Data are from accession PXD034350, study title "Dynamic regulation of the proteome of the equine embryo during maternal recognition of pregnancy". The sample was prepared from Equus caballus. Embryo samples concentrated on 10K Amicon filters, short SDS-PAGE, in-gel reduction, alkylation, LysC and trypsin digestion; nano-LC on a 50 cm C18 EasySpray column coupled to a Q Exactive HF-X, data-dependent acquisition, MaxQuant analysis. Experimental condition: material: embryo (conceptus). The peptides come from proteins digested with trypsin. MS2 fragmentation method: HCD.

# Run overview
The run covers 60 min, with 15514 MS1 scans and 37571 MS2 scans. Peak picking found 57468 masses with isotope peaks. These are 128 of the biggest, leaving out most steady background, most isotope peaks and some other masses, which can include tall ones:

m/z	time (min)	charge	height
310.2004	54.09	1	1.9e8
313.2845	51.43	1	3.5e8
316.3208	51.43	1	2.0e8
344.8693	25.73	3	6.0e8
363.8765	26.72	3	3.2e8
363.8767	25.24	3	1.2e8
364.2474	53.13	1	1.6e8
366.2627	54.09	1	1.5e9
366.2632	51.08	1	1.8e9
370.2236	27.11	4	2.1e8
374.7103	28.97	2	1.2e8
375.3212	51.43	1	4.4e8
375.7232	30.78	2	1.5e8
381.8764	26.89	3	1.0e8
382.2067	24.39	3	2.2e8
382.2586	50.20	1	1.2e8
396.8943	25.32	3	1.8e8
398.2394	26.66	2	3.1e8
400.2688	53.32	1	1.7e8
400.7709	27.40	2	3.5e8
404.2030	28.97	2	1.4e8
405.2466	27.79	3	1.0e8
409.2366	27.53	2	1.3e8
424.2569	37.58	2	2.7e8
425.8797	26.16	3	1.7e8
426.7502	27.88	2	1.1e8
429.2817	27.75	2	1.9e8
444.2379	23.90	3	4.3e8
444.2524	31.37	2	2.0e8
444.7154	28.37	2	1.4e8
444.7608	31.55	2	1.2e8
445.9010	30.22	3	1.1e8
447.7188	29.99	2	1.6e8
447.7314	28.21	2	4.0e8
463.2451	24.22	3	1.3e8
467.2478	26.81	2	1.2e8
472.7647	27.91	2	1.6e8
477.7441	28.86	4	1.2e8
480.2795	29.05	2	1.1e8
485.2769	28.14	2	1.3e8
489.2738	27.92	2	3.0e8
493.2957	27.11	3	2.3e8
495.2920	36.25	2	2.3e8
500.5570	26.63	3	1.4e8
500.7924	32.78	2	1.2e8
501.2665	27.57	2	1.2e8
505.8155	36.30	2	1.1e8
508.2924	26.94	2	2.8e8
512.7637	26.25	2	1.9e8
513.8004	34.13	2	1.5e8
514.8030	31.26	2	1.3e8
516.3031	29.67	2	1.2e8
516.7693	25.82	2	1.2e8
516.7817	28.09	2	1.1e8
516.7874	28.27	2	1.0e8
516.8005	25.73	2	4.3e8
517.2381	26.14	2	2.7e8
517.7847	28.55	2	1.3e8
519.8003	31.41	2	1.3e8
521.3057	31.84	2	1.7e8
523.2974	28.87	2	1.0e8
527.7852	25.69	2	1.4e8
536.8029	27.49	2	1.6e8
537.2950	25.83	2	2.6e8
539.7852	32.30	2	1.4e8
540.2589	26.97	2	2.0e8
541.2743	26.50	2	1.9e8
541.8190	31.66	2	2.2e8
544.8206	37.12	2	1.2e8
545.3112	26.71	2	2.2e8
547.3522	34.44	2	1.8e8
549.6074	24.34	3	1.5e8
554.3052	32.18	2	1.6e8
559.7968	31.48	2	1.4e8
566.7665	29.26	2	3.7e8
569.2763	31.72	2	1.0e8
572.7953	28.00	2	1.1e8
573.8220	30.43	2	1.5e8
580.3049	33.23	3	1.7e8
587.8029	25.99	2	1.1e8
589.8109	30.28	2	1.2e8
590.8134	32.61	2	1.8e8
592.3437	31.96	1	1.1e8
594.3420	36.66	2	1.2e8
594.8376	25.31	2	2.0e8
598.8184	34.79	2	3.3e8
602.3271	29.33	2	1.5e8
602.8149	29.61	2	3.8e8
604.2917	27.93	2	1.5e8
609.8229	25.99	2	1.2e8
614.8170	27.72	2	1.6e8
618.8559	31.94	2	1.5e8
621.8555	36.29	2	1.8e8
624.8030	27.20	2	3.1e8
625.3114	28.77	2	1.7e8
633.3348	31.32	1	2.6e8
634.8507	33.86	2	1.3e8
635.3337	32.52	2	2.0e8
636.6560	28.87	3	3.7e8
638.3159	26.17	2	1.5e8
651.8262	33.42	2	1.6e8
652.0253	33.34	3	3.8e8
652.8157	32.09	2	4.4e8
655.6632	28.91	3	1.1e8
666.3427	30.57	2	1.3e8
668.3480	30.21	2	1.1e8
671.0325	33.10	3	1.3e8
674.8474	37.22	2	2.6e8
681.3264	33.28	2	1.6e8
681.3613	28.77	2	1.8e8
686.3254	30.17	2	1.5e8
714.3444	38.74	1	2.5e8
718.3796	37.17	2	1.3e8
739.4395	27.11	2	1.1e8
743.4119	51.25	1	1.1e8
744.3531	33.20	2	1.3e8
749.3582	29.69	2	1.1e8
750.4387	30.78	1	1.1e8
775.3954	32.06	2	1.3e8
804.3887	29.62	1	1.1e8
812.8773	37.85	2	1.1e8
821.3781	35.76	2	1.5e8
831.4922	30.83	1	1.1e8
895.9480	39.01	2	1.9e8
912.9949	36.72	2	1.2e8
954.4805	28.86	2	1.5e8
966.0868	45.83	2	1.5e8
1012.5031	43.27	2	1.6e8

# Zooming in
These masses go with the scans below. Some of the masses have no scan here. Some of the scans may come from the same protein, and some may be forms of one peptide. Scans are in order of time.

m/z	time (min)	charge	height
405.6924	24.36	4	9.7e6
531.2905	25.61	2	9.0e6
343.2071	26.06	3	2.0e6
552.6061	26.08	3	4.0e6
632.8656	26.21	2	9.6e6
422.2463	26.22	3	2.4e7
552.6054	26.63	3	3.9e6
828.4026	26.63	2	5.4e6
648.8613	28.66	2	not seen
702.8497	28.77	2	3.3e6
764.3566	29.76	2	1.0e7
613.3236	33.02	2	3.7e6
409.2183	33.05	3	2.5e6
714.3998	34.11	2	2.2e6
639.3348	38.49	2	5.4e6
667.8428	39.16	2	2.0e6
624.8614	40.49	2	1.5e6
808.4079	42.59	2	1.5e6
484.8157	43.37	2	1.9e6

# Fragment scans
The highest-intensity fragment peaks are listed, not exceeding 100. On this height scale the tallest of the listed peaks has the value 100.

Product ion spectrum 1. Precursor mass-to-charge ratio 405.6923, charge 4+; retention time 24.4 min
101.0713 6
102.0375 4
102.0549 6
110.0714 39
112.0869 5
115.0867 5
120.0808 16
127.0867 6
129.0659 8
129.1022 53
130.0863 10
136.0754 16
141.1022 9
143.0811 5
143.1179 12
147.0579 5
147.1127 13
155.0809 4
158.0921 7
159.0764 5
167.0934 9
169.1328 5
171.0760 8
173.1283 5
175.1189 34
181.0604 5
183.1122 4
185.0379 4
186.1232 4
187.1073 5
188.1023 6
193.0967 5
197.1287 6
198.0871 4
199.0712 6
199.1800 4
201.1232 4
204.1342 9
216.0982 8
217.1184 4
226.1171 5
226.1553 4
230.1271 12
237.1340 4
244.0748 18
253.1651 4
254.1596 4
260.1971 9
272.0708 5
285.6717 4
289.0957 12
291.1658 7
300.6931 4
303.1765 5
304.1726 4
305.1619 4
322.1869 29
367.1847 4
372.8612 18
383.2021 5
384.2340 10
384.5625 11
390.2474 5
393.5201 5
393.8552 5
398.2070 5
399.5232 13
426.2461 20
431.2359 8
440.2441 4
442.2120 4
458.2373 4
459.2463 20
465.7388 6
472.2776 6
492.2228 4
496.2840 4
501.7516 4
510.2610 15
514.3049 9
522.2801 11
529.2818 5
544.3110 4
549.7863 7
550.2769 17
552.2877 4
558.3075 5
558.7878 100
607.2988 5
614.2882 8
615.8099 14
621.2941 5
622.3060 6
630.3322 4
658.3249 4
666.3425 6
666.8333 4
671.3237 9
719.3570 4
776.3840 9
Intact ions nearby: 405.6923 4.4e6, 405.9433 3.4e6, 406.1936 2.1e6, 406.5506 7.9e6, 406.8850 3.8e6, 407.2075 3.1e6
Leading candidate: [Carbamyl]-MNTNPSRGPYHFR
Est. probability: 75%
Lower-ranked matches: none found
Source protein: Large ribosomal subunit protein uL13 (RPL13A, A0A9L0TAF8), if the peptide is right
Explained peaks:
558.7878 y9++
110.0714 immonium H
175.1189 y1
322.1869 y2
459.2463 y3
372.8612 y9+++
550.2769 y9-NH3++
136.0754 immonium Y
120.0808 immonium F
510.2610 y8++
615.8099 y10++
289.0957 b2
230.1271 y3++
776.3840 y6
216.0982 int(NT)
158.0921 y1-NH3
549.7863 y9-H2O++
188.1023 int(NT-CO)
622.3060 y4
127.0867 int(GP-CO)
272.0708 b2-NH3
147.0579 a1
112.0869 immonium R-NH3
607.2988 y10-NH3++
501.7516 y8-NH3++
198.0871 int(NT-H2O)
458.2373 y7-NH3++
719.3570 y5
305.1619 y2-NH3
155.0809 int(GP)

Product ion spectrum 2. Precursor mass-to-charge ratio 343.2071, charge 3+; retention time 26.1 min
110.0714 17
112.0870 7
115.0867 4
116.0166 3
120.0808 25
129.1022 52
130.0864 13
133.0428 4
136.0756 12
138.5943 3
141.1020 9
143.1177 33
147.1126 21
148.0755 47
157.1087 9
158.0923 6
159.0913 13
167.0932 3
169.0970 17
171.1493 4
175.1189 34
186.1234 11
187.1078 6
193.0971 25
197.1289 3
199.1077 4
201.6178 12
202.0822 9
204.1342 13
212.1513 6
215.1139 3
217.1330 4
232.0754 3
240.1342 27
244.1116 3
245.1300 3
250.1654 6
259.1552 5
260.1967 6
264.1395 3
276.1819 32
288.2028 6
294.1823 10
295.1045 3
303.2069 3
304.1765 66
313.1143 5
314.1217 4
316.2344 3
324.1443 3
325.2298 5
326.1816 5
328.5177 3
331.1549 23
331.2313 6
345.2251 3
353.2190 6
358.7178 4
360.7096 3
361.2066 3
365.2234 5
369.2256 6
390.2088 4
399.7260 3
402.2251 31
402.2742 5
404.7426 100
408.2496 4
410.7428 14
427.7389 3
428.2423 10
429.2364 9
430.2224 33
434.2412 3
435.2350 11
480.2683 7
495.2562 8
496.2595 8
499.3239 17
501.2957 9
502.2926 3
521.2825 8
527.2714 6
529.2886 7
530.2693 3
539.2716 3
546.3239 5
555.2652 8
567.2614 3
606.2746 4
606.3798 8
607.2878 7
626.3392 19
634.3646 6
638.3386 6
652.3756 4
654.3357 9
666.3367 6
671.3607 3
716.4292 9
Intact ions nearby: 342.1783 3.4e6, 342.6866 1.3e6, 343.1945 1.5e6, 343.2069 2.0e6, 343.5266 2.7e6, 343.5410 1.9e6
Leading candidate: [Carbamyl]-RMVVPAALK
Est. probability: 75%
Lower-ranked matches: none found
Source protein: Large ribosomal subunit protein uL13 (RPL13A, A0A9L0TAF8), if the peptide is right
Explained peaks:
129.1022 y1-H2O
430.2224 b3
402.2251 a3
331.1549 b2
147.1126 y1
626.3392 b5
499.3239 y5
130.0864 y1-NH3
501.2957 a4
112.0870 immonium R-NH3
529.2886 b4
250.1654 y5++
260.1967 y2
331.2313 y3
402.2742 y4

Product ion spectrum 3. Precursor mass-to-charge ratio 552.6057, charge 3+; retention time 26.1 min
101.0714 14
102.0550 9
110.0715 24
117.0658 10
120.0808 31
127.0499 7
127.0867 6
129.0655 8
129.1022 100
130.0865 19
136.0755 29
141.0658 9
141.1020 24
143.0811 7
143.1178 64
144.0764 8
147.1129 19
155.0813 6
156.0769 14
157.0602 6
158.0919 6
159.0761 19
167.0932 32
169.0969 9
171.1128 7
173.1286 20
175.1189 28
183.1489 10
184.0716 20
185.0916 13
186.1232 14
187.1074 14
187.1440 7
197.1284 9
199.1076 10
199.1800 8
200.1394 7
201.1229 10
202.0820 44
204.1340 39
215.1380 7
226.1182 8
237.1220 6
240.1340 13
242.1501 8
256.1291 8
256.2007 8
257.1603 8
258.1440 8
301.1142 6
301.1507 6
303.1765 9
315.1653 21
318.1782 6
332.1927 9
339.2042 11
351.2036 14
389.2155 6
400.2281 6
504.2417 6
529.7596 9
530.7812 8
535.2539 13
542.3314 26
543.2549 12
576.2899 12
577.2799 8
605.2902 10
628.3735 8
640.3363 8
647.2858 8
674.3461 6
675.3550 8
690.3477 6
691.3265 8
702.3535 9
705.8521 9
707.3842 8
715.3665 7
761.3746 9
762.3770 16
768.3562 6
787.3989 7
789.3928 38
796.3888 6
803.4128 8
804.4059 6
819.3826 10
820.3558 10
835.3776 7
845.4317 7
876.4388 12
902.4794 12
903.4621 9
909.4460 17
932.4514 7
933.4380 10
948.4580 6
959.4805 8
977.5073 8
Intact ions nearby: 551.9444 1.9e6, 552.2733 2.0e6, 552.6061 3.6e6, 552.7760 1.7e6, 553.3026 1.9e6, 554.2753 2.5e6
Leading candidate: KTGQAPGFTYTDANK[Carbamidomethyl]
Est. probability: 25%
Lower-ranked matches: KTGQAPGFTYTD[Carbamidomethyl]ANK (prob. 10%)
Too few site-determining ions to place the modification firmly.
Source protein: Cytochrome c (CYCS, P00004), if the peptide is right
Explained peaks (best match):
204.1340 y1
120.0808 immonium F
136.0755 immonium Y
186.1232 y1-H2O
187.1074 y1-NH3
101.0714 immonium Q
605.2902 y5
640.3363 b7
787.3989 b8
301.1507 y2-NH3
504.2417 y4
389.2155 y3
768.3562 y6
318.1782 y2

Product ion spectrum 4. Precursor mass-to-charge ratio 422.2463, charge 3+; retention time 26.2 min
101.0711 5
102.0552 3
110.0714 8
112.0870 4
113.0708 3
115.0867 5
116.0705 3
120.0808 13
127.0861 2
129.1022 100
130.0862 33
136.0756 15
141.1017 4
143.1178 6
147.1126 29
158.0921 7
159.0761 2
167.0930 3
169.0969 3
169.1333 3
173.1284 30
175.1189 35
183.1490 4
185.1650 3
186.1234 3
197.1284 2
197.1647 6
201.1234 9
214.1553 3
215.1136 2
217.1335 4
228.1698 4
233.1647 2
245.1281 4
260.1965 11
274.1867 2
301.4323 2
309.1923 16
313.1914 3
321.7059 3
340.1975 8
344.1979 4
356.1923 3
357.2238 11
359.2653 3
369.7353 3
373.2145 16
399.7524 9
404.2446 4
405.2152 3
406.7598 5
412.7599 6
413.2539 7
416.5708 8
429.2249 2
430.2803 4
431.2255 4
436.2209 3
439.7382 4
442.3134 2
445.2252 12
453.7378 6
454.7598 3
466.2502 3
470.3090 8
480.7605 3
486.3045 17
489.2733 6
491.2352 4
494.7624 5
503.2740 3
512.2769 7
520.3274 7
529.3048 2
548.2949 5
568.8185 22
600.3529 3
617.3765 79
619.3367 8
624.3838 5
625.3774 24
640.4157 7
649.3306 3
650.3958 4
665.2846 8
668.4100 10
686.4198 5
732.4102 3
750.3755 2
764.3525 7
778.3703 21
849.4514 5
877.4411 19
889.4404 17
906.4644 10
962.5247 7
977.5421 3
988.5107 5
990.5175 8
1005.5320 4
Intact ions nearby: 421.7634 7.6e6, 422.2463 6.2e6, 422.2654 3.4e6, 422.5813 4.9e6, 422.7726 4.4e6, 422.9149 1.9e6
Leading candidate: KIDRYTEVLK
Est. probability: 99%
Lower-ranked matches: none found
Source protein: Large ribosomal subunit protein uL13 (RPL13A, A0A9L0TAF8)
Explained peaks:
129.1022 y1-H2O
130.0862 y1-NH3
147.1126 y1
568.8185 y9++
889.4404 b7-NH3
136.0756 immonium Y
445.2252 b7-NH3++
260.1965 y2
906.4644 b7
416.5708 parent-NH3+++
512.2769 y8++
453.7378 b7++
988.5107 b8-NH3
494.7624 b8-NH3++
112.0870 immonium R-NH3
1005.5320 b8
503.2740 b8++
102.0552 immonium E
454.7598 y7++
359.2653 y3
977.5421 a8

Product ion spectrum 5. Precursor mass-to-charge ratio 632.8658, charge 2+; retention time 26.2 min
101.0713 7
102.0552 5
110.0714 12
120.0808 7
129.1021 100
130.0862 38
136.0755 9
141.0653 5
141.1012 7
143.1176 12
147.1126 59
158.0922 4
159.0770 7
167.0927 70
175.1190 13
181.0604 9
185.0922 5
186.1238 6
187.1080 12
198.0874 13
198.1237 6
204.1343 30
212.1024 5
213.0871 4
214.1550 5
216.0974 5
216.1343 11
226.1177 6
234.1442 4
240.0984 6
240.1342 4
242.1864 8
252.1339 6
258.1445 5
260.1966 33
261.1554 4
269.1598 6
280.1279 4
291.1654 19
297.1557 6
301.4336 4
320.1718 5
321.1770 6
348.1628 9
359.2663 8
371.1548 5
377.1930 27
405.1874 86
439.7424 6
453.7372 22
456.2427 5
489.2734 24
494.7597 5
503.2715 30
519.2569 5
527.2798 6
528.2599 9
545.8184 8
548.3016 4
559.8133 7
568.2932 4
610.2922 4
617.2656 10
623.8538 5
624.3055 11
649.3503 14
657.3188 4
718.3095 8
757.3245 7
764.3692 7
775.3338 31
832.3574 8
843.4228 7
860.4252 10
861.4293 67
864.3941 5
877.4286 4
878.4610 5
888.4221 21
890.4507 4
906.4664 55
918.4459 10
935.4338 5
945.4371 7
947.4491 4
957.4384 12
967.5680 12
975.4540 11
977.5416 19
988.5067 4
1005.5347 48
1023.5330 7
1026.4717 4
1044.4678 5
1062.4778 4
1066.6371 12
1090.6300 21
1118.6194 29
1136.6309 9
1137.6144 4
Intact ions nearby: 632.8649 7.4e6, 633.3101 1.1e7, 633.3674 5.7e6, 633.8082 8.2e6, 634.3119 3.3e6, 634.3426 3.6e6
Same neutral mass as scan 4, at another charge and at about the same time. Recurring here: that scan's b7, b7++, b8, b8++, y1, y2 and y3.
Leading candidate: KIDRYTEVLK
Est. probability: 99%
Lower-ranked matches: none found
Source protein: Large ribosomal subunit protein uL13 (RPL13A, A0A9L0TAF8)
Explained peaks:
129.1021 y1-H2O
147.1126 y1
906.4664 b7
1005.5347 b8
130.0862 y1-NH3
260.1966 y2
503.2715 b8++
1118.6194 b9
453.7372 b7++
1090.6300 a9
977.5416 a8
136.0755 immonium Y
1136.6309 y9
242.1864 b2
359.2663 y3
559.8133 b9++
494.7597 b8-NH3++
102.0552 immonium E
988.5067 b8-NH3

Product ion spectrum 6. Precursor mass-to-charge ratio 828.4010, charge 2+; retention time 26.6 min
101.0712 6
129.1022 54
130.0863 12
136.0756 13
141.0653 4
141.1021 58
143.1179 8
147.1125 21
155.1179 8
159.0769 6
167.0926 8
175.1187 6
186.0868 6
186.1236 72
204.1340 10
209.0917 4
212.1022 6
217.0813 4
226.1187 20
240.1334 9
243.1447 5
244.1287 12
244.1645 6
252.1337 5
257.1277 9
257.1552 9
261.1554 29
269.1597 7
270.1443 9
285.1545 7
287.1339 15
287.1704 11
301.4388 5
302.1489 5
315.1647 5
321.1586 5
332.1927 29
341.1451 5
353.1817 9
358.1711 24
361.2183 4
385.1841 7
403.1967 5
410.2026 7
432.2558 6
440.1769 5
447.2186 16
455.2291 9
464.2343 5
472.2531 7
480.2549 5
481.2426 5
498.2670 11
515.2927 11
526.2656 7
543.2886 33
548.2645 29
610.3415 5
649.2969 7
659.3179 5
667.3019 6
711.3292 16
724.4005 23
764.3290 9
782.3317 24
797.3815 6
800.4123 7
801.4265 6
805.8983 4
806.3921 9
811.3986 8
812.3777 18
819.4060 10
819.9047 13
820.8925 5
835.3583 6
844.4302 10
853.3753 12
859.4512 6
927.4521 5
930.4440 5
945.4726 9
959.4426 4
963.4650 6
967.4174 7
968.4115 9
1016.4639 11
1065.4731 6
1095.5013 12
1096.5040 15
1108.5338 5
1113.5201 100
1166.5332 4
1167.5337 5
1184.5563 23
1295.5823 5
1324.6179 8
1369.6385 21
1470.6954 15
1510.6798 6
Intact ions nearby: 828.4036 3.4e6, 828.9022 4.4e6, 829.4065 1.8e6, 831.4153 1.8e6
Leading candidate: [Carbamidomethyl]-KTGQAPGFTYTDANK
Est. probability: 85%
Lower-ranked matches: none found
Source protein: Cytochrome c (CYCS, P00004)
Explained peaks:
1113.5201 y10
186.1236 b1
129.1022 y1-H2O
543.2886 b5
332.1927 y3
548.2645 y5
261.1554 y2
358.1711 int(TGQA)
1184.5563 y11
1369.6385 y13
147.1125 y1
226.1187 int(APG)
812.3777 y7
447.2186 y4
711.3292 y6
1470.6954 y14
287.1339 int(TGQ)
1096.5040 y10-H2O iso1
136.0756 immonium Y
819.9047 parent-H2O++ iso1
130.0863 y1-NH3
244.1287 y2-NH3
1095.5013 y10-H2O
515.2927 a5
1016.4639 y9
287.1704 b2
844.4302 b8
819.4060 parent-H2O++
270.1443 b2-NH3
455.2291 b4-NH3
945.4726 b9
1324.6179 b12
472.2531 b4
526.2656 b5-NH3
269.1597 b2-H2O
101.0712 immonium Q
159.0769 int(TG)
186.0868 int(GQ)
403.1967 int(PGFT)
1295.5823 y12-NH3
1167.5337 y11-NH3
302.1489 int(PGF)
315.1647 y3-NH3
1108.5338 b10
243.1447 y2-H2O
464.2343 b9-H2O++
217.0813 int(TD)
141.0653 int(TG-H2O)
959.4426 y8

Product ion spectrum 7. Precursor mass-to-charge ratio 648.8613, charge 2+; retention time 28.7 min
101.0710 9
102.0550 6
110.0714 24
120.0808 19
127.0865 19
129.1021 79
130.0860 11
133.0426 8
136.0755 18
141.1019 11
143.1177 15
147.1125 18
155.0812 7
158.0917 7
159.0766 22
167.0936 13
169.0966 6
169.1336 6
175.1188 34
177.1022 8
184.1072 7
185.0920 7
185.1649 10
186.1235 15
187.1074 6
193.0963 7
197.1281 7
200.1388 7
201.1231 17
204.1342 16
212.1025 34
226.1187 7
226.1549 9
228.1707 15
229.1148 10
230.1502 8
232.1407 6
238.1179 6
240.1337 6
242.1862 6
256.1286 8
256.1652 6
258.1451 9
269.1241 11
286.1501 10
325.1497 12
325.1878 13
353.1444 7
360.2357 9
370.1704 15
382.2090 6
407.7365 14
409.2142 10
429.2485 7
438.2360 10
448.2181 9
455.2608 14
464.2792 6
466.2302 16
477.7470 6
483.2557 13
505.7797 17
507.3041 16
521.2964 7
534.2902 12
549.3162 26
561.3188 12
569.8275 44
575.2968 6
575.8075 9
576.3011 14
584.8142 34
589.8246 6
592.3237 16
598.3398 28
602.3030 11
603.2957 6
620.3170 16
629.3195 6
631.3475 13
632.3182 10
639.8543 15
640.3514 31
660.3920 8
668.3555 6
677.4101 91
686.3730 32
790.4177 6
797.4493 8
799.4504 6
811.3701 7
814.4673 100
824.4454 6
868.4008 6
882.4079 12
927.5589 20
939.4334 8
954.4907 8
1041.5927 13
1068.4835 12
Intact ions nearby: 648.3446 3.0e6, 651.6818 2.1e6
Leading candidate: TGPNLHGLFGRK
Est. probability: 98%
Lower-ranked matches: none found
Source protein: Cytochrome c (CYCS, P00004)
Explained peaks:
814.4673 y7
677.4101 y6
129.1021 y1-H2O
569.8275 y10++
212.1025 int(PN)
640.3514 parent-NH3++
598.3398 y11++
110.0714 immonium H
159.0766 b2
927.5589 y8
120.0808 immonium F
127.0865 int(GP-CO)
147.1125 y1
466.2302 b5-NH3
592.3237 a6
507.3041 y4
620.3170 b6
370.1704 b4
639.8543 parent-H2O++
455.2608 a5
407.7365 y7++
325.1878 int(PNL)
1041.5927 y9
483.2557 b5
561.3188 y10-NH3++
269.1241 int(GPN)
130.0860 y1-NH3
602.3030 b6-H2O
360.2357 y3
575.8075 b11++
797.4493 y7-NH3
256.1286 b3
184.1072 int(PN-CO)
155.0812 int(GP)
353.1444 b4-NH3
521.2964 y9++
589.8246 y11-NH3++
238.1179 b3-H2O
603.2957 b6-NH3
790.4177 b8
464.2792 y8++
382.2090 int(GPNL)

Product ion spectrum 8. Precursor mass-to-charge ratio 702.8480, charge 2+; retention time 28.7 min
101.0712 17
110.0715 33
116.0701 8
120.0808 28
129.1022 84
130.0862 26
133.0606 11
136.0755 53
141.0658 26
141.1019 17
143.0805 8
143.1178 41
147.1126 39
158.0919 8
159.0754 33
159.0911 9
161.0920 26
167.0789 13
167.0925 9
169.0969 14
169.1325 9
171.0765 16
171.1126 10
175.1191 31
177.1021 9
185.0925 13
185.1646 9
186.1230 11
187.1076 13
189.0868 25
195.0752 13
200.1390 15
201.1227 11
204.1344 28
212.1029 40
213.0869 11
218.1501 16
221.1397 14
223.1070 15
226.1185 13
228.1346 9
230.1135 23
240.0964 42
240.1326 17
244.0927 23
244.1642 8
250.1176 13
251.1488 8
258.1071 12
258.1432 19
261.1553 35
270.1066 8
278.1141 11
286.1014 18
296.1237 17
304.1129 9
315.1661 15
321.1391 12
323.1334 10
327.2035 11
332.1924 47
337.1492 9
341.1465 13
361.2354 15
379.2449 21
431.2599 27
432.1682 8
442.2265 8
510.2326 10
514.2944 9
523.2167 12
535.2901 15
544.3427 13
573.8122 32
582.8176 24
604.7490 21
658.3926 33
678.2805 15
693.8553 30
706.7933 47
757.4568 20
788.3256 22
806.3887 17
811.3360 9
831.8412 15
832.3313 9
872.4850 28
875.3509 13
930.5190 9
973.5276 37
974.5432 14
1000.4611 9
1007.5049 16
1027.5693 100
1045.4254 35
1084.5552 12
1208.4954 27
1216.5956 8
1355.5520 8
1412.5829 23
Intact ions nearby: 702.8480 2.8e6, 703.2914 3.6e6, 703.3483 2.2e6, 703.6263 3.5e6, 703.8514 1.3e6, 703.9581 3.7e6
Leading candidate: TSDQTDVNLVNAK
Est. probability: 99%
Lower-ranked matches: none found
Source protein: D-3-phosphoglycerate dehydrogenase (PHGDH, F7A9G6)
Explained peaks:
129.1022 y1-H2O
332.1924 y3
147.1126 y1
973.5276 y9
658.3926 y6
693.8553 parent-H2O++
872.4850 y8
431.2599 y4
161.0920 a2
130.0862 y1-NH3
189.0868 b2
757.4568 y7
286.1014 b3-H2O
101.0712 immonium Q
171.0765 b2-H2O
218.1501 y2
315.1661 y3-NH3
200.1390 y2-H2O
544.3427 y5
1084.5552 y10-NH3
201.1227 y2-NH3
327.2035 int(VNL)
304.1129 b3
432.1682 b4
442.2265 int(DVNL)

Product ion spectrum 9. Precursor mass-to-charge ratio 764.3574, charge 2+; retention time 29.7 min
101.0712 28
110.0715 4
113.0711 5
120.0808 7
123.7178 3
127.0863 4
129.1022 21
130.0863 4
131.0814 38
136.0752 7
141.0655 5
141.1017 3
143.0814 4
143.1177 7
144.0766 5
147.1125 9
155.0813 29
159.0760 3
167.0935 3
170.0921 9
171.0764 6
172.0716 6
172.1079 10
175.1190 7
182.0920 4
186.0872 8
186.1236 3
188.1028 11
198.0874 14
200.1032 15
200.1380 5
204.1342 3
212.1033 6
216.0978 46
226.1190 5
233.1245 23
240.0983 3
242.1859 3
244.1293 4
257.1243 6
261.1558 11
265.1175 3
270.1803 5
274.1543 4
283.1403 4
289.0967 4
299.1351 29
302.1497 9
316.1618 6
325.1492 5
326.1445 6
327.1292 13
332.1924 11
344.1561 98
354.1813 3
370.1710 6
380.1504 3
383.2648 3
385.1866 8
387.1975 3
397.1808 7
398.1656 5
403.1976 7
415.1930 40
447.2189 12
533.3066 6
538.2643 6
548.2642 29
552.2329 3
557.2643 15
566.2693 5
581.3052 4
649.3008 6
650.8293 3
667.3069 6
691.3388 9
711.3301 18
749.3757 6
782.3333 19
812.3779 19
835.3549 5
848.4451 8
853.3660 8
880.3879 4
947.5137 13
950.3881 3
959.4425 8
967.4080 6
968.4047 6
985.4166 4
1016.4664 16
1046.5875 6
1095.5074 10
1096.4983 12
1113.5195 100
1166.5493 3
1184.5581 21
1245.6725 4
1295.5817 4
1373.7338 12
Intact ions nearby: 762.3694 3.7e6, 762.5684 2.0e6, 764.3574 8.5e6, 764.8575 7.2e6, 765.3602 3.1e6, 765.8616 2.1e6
Compared with scan 6, the neutral mass is about 128.09 Da lighter. Shared peaks include that scan's y4, y5, y6, y7, y8, y9, y10 and y11. Moved by the same mass: scan 6's b4 to 344.1561 (b3 here), b5 to 415.1930 (b4 here).
Leading candidate: [Carbamidomethyl]-TGQAPGFTYTDANK
Est. probability: 75%
Lower-ranked matches: none found
Source protein: Cytochrome c (CYCS, P00004), if the peptide is right
Explained peaks:
1113.5195 y10
344.1561 b3
216.0978 b2
415.1930 b4
131.0814 a1
155.0813 int(PG)
548.2642 y5
101.0712 immonium Q
1184.5581 y11
129.1022 y1-H2O
812.3779 y7
711.3301 y6
1016.4664 y9
557.2643 y10++
200.1032 int(QA)
198.0874 b2-H2O
327.1292 b3-NH3
1096.4983 y10-NH3
447.2189 y4
332.1924 y3
261.1558 y2
188.1028 a2
1095.5074 y10-H2O
172.1079 int(QA-CO)
302.1497 int(PGF)
147.1125 y1
959.4425 y8
186.0872 int(GQ)
403.1976 int(PGFT)
397.1808 b4-H2O
120.0808 immonium F
136.0752 immonium Y
326.1445 b3-H2O
316.1618 a3
257.1243 int(GQA)
667.3069 int(PGFTYT)
398.1656 b4-NH3
226.1190 int(APG)
130.0863 y1-NH3
1295.5817 y12-NH3
127.0863 int(PG-CO)
244.1293 y2-NH3
159.0760 b1
1166.5493 y11-H2O
265.1175 int(TY)
387.1975 a4

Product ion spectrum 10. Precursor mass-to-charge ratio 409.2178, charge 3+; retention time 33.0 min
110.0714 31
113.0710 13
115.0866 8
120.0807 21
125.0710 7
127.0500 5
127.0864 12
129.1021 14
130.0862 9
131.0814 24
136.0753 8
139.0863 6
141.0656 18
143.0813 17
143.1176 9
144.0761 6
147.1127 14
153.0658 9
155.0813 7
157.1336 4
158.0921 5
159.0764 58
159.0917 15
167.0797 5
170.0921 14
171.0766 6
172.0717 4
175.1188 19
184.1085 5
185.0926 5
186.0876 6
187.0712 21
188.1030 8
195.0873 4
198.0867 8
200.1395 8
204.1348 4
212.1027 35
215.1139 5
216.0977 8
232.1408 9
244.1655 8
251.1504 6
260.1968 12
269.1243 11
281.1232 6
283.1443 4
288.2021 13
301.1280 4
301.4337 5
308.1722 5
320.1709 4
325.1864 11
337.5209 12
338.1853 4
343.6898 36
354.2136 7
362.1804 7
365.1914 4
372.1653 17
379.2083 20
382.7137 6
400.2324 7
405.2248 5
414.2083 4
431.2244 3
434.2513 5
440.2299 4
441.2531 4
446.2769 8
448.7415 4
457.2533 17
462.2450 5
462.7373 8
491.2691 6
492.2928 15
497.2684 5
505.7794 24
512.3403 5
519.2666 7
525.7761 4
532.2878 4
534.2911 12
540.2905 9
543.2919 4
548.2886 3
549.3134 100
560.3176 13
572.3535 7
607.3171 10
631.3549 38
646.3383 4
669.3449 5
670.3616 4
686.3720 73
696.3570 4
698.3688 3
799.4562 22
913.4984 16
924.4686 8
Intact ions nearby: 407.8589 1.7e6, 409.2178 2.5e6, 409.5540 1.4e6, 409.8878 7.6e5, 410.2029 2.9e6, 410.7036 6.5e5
Leading candidate: [Carbamidomethyl]-TGPNLHGLFGR
Est. probability: 90%
Lower-ranked matches: none found
Source protein: Cytochrome c (CYCS, P00004)
Explained peaks:
549.3134 y5
686.3720 y6
159.0764 b1
343.6898 y6++
212.1027 int(PN)
110.0714 immonium H
131.0814 a1
505.7794 y9++
799.4562 y7
120.0807 immonium F
379.2083 y3
175.1188 y1
457.2533 y8++
913.4984 y8
492.2928 y4
534.2911 y10++
127.0864 int(GP-CO)
337.5209 y9+++
325.1864 int(PNL)
269.1243 int(GPN)
232.1408 y2
198.0867 b2-H2O
216.0977 b2
188.1030 a2
400.2324 y7++
362.1804 y3-NH3
155.0813 int(GP)
519.2666 int(PNLHG)
251.1504 int(LH)
158.0921 y1-NH3
215.1139 y2-NH3
308.1722 int(LHG)
497.2684 y9-NH3++
462.2450 int(PNLH)
184.1085 int(PN-CO)
669.3449 y6-NH3
365.1914 int(NLH)
532.2878 y5-NH3
525.7761 y10-NH3++
195.0873 int(HG)
448.7415 y8-NH3++

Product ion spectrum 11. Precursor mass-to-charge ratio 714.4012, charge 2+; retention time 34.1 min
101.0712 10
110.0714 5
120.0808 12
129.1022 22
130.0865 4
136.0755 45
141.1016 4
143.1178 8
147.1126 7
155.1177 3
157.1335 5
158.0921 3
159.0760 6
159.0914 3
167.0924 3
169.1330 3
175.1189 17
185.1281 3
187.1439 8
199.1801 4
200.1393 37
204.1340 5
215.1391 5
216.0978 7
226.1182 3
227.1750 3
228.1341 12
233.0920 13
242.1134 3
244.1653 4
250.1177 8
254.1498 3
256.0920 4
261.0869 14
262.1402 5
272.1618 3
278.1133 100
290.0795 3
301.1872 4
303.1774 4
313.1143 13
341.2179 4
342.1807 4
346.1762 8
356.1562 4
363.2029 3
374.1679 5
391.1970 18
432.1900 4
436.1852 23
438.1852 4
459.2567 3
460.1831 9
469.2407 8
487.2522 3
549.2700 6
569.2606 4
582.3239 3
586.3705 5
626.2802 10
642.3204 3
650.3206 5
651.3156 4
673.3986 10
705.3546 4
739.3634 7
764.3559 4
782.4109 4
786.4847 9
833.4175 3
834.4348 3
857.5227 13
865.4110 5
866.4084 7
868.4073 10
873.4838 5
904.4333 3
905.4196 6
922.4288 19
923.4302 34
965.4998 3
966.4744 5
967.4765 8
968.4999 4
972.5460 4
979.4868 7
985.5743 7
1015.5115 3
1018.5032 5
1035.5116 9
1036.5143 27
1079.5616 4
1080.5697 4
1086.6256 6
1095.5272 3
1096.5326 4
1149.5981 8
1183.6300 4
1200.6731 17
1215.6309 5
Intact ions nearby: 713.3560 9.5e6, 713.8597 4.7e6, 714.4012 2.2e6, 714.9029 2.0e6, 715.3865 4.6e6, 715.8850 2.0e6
Leading candidate: [Carbamidomethyl]-AVNTQALSGAGILR
Est. probability: 60%
Lower-ranked matches: none found
Source protein: Sorting nexin-2 (SNX2, A0A9L0TKA0), if the peptide is right
Explained peaks:
200.1393 a2
1200.6731 y12
175.1189 y1
857.5227 y9
228.1341 b2
673.3986 y7
101.0712 a1
786.4847 y8
985.5743 y10
1086.6256 y11
586.3705 y6
342.1807 b3
1183.6300 y12-NH3
158.0921 y1-NH3
642.3204 b6

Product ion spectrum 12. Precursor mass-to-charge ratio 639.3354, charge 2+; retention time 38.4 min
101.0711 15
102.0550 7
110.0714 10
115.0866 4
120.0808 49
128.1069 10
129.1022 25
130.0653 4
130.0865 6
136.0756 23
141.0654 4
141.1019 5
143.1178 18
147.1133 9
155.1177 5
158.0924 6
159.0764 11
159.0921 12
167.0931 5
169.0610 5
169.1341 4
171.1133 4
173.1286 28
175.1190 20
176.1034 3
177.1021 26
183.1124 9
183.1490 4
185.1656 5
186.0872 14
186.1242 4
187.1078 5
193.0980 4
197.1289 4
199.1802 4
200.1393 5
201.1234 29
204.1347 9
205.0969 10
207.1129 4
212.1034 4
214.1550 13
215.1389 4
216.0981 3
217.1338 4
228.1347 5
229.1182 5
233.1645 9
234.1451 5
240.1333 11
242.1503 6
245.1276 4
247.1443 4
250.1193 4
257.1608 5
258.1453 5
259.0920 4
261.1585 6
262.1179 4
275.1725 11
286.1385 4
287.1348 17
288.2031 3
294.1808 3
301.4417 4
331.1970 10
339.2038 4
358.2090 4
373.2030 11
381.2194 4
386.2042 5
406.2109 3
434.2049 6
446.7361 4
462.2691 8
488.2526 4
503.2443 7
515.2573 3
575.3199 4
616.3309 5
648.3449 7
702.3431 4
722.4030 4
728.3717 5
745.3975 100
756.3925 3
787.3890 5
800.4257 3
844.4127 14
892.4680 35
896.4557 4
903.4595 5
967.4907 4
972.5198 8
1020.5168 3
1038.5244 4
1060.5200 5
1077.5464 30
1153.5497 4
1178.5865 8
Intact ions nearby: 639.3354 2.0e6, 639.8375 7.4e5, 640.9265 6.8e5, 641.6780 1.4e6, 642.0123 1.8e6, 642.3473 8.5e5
Leading candidate: VTGQFPWSSLR
Est. probability: 99%
Lower-ranked matches: none found
Source protein: Sorting and assembly machinery component 50 homolog (SAMM50, F6WBL7)
Explained peaks:
745.3975 y6
120.0808 immonium F
892.4680 y7
1077.5464 y9
201.1234 b2
173.1286 a2
175.1190 y1
287.1348 int(TGQ)
101.0711 immonium Q
186.0872 int(GQ)
159.0921 immonium W
373.2030 y6++
159.0764 int(TG)
240.1333 b3-H2O
183.1124 b2-H2O
462.2691 y4
1178.5865 y10
648.3449 y5
158.0924 y1-NH3
434.2049 int(TGQF)
728.3717 y6-NH3
258.1453 b3
386.2042 b4
1060.5200 y9-NH3
217.1338 int(FP-CO)
245.1276 int(FP)
358.2090 y3-NH3
446.7361 y7++
141.0654 int(TG-H2O)
1020.5168 y8
288.2031 y2
515.2573 b5-H2O

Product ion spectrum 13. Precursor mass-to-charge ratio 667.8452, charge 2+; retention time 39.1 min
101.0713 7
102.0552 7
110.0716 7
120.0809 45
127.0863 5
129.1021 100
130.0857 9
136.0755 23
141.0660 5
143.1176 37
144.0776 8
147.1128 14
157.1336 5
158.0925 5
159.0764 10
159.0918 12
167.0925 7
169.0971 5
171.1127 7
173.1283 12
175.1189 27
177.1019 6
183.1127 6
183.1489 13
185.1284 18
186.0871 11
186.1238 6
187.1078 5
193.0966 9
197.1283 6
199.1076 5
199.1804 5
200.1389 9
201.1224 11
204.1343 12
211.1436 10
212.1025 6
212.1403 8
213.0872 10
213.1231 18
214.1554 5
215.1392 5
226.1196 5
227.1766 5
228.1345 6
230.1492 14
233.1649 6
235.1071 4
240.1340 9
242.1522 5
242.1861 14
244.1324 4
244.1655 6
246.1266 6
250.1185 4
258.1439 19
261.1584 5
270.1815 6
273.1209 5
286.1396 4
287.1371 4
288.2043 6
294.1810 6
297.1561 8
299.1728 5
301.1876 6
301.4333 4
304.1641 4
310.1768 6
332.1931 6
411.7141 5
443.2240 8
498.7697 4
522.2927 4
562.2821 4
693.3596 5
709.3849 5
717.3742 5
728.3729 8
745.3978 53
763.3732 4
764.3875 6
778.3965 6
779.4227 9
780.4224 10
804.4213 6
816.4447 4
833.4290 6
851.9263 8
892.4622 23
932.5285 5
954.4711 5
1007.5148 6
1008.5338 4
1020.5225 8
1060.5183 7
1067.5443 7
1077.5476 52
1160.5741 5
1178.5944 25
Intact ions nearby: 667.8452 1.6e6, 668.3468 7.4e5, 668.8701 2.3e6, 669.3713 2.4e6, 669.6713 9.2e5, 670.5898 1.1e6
Against scan 12, the neutral mass is about 57.02 Da heavier. Shared peaks include that scan's y1, y2, y6, y7, y8, y9 and y10. Moved by the same mass: scan 12's b2 to 258.1439, b4 to 443.2240.
Leading candidate: [Carbamidomethyl]-VTGQFPWSSLR
Est. probability: 75%
Lower-ranked matches: none found
Source protein: Sorting and assembly machinery component 50 homolog (SAMM50, F6WBL7), if the peptide is right
Explained peaks:
129.1021 a1
745.3978 y6
1077.5476 y9
120.0809 immonium F
175.1189 y1
1178.5944 y10
892.4622 y7
258.1439 b2
230.1492 a2
173.1283 int(SL-CO)
159.0918 immonium W
201.1224 int(SL)
186.0871 int(GQ)
159.0764 int(TG)
240.1340 b2-H2O
443.2240 b4
297.1561 b3-H2O
728.3729 y6-NH3
1020.5225 y8
1060.5183 y9-NH3
101.0713 immonium Q
183.1127 int(SL-H2O)
288.2043 y2
1160.5741 b10
158.0925 y1-NH3
141.0660 int(TG-H2O)
287.1371 int(TGQ)

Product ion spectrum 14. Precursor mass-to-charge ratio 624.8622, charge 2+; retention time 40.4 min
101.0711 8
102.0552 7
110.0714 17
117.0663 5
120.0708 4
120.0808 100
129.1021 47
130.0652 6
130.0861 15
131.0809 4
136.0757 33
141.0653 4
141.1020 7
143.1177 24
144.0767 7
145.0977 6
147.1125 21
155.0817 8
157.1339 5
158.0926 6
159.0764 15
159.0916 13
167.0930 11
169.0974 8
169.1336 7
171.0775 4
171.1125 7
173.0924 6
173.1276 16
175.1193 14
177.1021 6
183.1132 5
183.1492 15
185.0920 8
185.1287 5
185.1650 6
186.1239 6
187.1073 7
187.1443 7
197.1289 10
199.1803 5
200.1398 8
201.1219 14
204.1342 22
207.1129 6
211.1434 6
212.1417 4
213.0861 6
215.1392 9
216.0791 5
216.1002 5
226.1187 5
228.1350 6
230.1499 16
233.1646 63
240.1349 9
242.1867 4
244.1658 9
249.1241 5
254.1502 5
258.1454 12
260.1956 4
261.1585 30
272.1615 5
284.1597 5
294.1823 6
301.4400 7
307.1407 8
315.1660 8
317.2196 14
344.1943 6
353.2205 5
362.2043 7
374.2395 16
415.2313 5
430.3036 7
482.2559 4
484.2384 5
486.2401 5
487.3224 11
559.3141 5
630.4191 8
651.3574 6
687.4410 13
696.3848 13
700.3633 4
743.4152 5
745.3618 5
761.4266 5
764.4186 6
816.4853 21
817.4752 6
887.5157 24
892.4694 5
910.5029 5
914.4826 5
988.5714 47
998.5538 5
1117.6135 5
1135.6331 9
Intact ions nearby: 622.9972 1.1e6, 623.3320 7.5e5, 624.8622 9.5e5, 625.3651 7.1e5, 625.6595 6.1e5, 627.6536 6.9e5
Leading candidate: LFTAE[Carbamidomethyl]SLIGLK
Est. probability: 45%
Lower-ranked matches: none found
Source protein: Coatomer subunit delta (ARCN1, A0A5F5PT82), if the peptide is right
Explained peaks:
120.0808 immonium F
233.1646 a2
129.1021 y1-H2O
988.5714 y9
261.1585 b2
887.5157 y8
147.1125 y1
816.4853 y7
130.0861 y1-NH3
317.2196 y3
1135.6331 y10
630.4191 y6
430.3036 y4
362.2043 b3
344.1943 b3-H2O
559.3141 y10-H2O++
1117.6135 y10-H2O
914.4826 b8-H2O
415.2313 b4-H2O
242.1867 y2-H2O
260.1956 y2

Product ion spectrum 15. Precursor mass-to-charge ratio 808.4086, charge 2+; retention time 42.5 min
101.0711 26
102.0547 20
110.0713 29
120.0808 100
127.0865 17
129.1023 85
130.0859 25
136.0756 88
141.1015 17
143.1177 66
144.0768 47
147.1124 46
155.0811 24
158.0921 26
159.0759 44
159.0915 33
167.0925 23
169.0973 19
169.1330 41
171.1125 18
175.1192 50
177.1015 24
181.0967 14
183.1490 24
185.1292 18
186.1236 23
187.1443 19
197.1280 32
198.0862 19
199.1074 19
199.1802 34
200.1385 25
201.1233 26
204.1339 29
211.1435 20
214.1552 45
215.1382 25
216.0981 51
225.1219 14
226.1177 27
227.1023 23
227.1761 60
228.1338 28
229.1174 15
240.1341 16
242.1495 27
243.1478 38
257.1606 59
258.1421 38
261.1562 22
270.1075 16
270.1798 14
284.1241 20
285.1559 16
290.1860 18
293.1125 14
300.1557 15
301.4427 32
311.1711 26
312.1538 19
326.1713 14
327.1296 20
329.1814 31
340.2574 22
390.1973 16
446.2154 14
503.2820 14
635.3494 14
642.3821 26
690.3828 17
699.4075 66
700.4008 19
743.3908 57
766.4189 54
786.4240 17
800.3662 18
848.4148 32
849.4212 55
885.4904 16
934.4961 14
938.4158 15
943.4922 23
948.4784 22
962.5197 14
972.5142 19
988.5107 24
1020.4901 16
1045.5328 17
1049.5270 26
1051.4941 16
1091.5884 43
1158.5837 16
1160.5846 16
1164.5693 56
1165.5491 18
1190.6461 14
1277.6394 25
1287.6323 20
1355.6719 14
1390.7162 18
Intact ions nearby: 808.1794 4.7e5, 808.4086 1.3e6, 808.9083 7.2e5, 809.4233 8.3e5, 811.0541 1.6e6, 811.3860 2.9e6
Leading candidate: NTLEWC[Carbamidomethyl]LPVID[Carbamidomethyl]AK
Est. probability: 75%
Lower-ranked matches: none found
Source protein: Coatomer subunit delta (ARCN1, A0A5F5PT82), if the peptide is right
Explained peaks:
129.1023 y1-H2O
699.4075 y6
216.0981 b2
147.1124 y1
159.0915 immonium W
329.1814 b3
311.1711 b3-H2O
201.1233 y2-NH3
200.1385 y2-H2O
130.0859 y1-NH3
1287.6323 y10
102.0547 immonium E
198.0862 b2-H2O
972.5142 y8
312.1538 b3-NH3
1158.5837 y9
390.1973 y3
503.2820 y4

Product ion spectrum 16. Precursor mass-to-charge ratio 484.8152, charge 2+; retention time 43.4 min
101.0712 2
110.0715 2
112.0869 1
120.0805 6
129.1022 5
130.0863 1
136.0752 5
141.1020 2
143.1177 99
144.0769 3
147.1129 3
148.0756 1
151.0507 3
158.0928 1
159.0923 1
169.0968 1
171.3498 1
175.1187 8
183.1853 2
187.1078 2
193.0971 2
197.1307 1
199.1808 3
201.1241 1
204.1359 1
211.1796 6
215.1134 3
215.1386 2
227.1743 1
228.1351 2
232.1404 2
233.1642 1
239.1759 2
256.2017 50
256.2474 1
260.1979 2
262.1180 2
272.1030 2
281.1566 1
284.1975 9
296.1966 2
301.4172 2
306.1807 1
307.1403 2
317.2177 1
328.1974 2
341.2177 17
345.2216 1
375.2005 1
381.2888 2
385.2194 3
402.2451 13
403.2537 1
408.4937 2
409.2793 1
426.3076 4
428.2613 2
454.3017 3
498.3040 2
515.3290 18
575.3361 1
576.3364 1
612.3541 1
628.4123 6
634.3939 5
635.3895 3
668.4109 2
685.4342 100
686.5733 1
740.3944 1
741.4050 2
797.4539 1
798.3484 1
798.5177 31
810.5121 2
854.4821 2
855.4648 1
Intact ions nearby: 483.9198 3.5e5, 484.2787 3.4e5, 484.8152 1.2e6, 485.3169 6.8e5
Leading candidate: [Carbamidomethyl]-ILGILGLGR
Est. probability: 90%
Lower-ranked matches: none found
Source protein: D-3-phosphoglycerate dehydrogenase (PHGDH, F7A9G6)
Explained peaks:
685.4342 y7
143.1177 a1
256.2017 a2
798.5177 y8
515.3290 y5
341.2177 b3
402.2451 y4
284.1975 b2
175.1187 y1
628.4123 y6
426.3076 a4
199.1808 int(IL-CO)
385.2194 y4-NH3
454.3017 b4
215.1134 y2-NH3
668.4109 y7-NH3
328.1974 y3-NH3
232.1404 y2
228.1351 int(GLG)
498.3040 y5-NH3
158.0928 y1-NH3
345.2216 y3
227.1743 int(IL)
112.0869 immonium R-NH3

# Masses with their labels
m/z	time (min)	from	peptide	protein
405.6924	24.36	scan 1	[Carbamyl]-MNTNPSRGPYHFR (uncertain)	RPL13A, if the peptide is right
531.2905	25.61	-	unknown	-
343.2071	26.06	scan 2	[Carbamyl]-RMVVPAALK (uncertain)	RPL13A, if the peptide is right
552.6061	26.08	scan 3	KTGQAPGFTYTDANK[Carbamidomethyl] (only a guess)	CYCS, if the peptide is right
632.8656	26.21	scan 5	KIDRYTEVLK	RPL13A
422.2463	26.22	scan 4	KIDRYTEVLK	RPL13A
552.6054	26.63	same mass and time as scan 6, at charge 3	[Carbamidomethyl]-KTGQAPGFTYTDANK	CYCS
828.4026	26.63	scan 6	[Carbamidomethyl]-KTGQAPGFTYTDANK	CYCS
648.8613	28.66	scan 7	TGPNLHGLFGRK	CYCS
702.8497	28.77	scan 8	TSDQTDVNLVNAK	PHGDH
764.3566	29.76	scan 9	[Carbamidomethyl]-TGQAPGFTYTDANK (uncertain)	CYCS, if the peptide is right
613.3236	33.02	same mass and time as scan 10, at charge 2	[Carbamidomethyl]-TGPNLHGLFGR	CYCS
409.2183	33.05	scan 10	[Carbamidomethyl]-TGPNLHGLFGR	CYCS
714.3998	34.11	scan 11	[Carbamidomethyl]-AVNTQALSGAGILR (uncertain)	SNX2, if the peptide is right
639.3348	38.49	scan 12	VTGQFPWSSLR	SAMM50
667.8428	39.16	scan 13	[Carbamidomethyl]-VTGQFPWSSLR (uncertain)	SAMM50, if the peptide is right
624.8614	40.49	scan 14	LFTAE[Carbamidomethyl]SLIGLK (only a guess)	ARCN1, if the peptide is right
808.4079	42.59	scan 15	NTLEWC[Carbamidomethyl]LPVID[Carbamidomethyl]AK (uncertain)	ARCN1, if the peptide is right
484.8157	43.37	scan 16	[Carbamidomethyl]-ILGILGLGR	PHGDH

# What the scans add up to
- Scans 6, 7 and 10: 3 peptides of Cytochrome c (CYCS, P00004). These scans cover residues 29-54 of its 105 residues. Scans 3 and 9 may belong here too.
- Scans 8 and 16: 2 peptides of D-3-phosphoglycerate dehydrogenase (PHGDH, F7A9G6). These scans cover residues 154-162 and 389-401 of its 540 residues.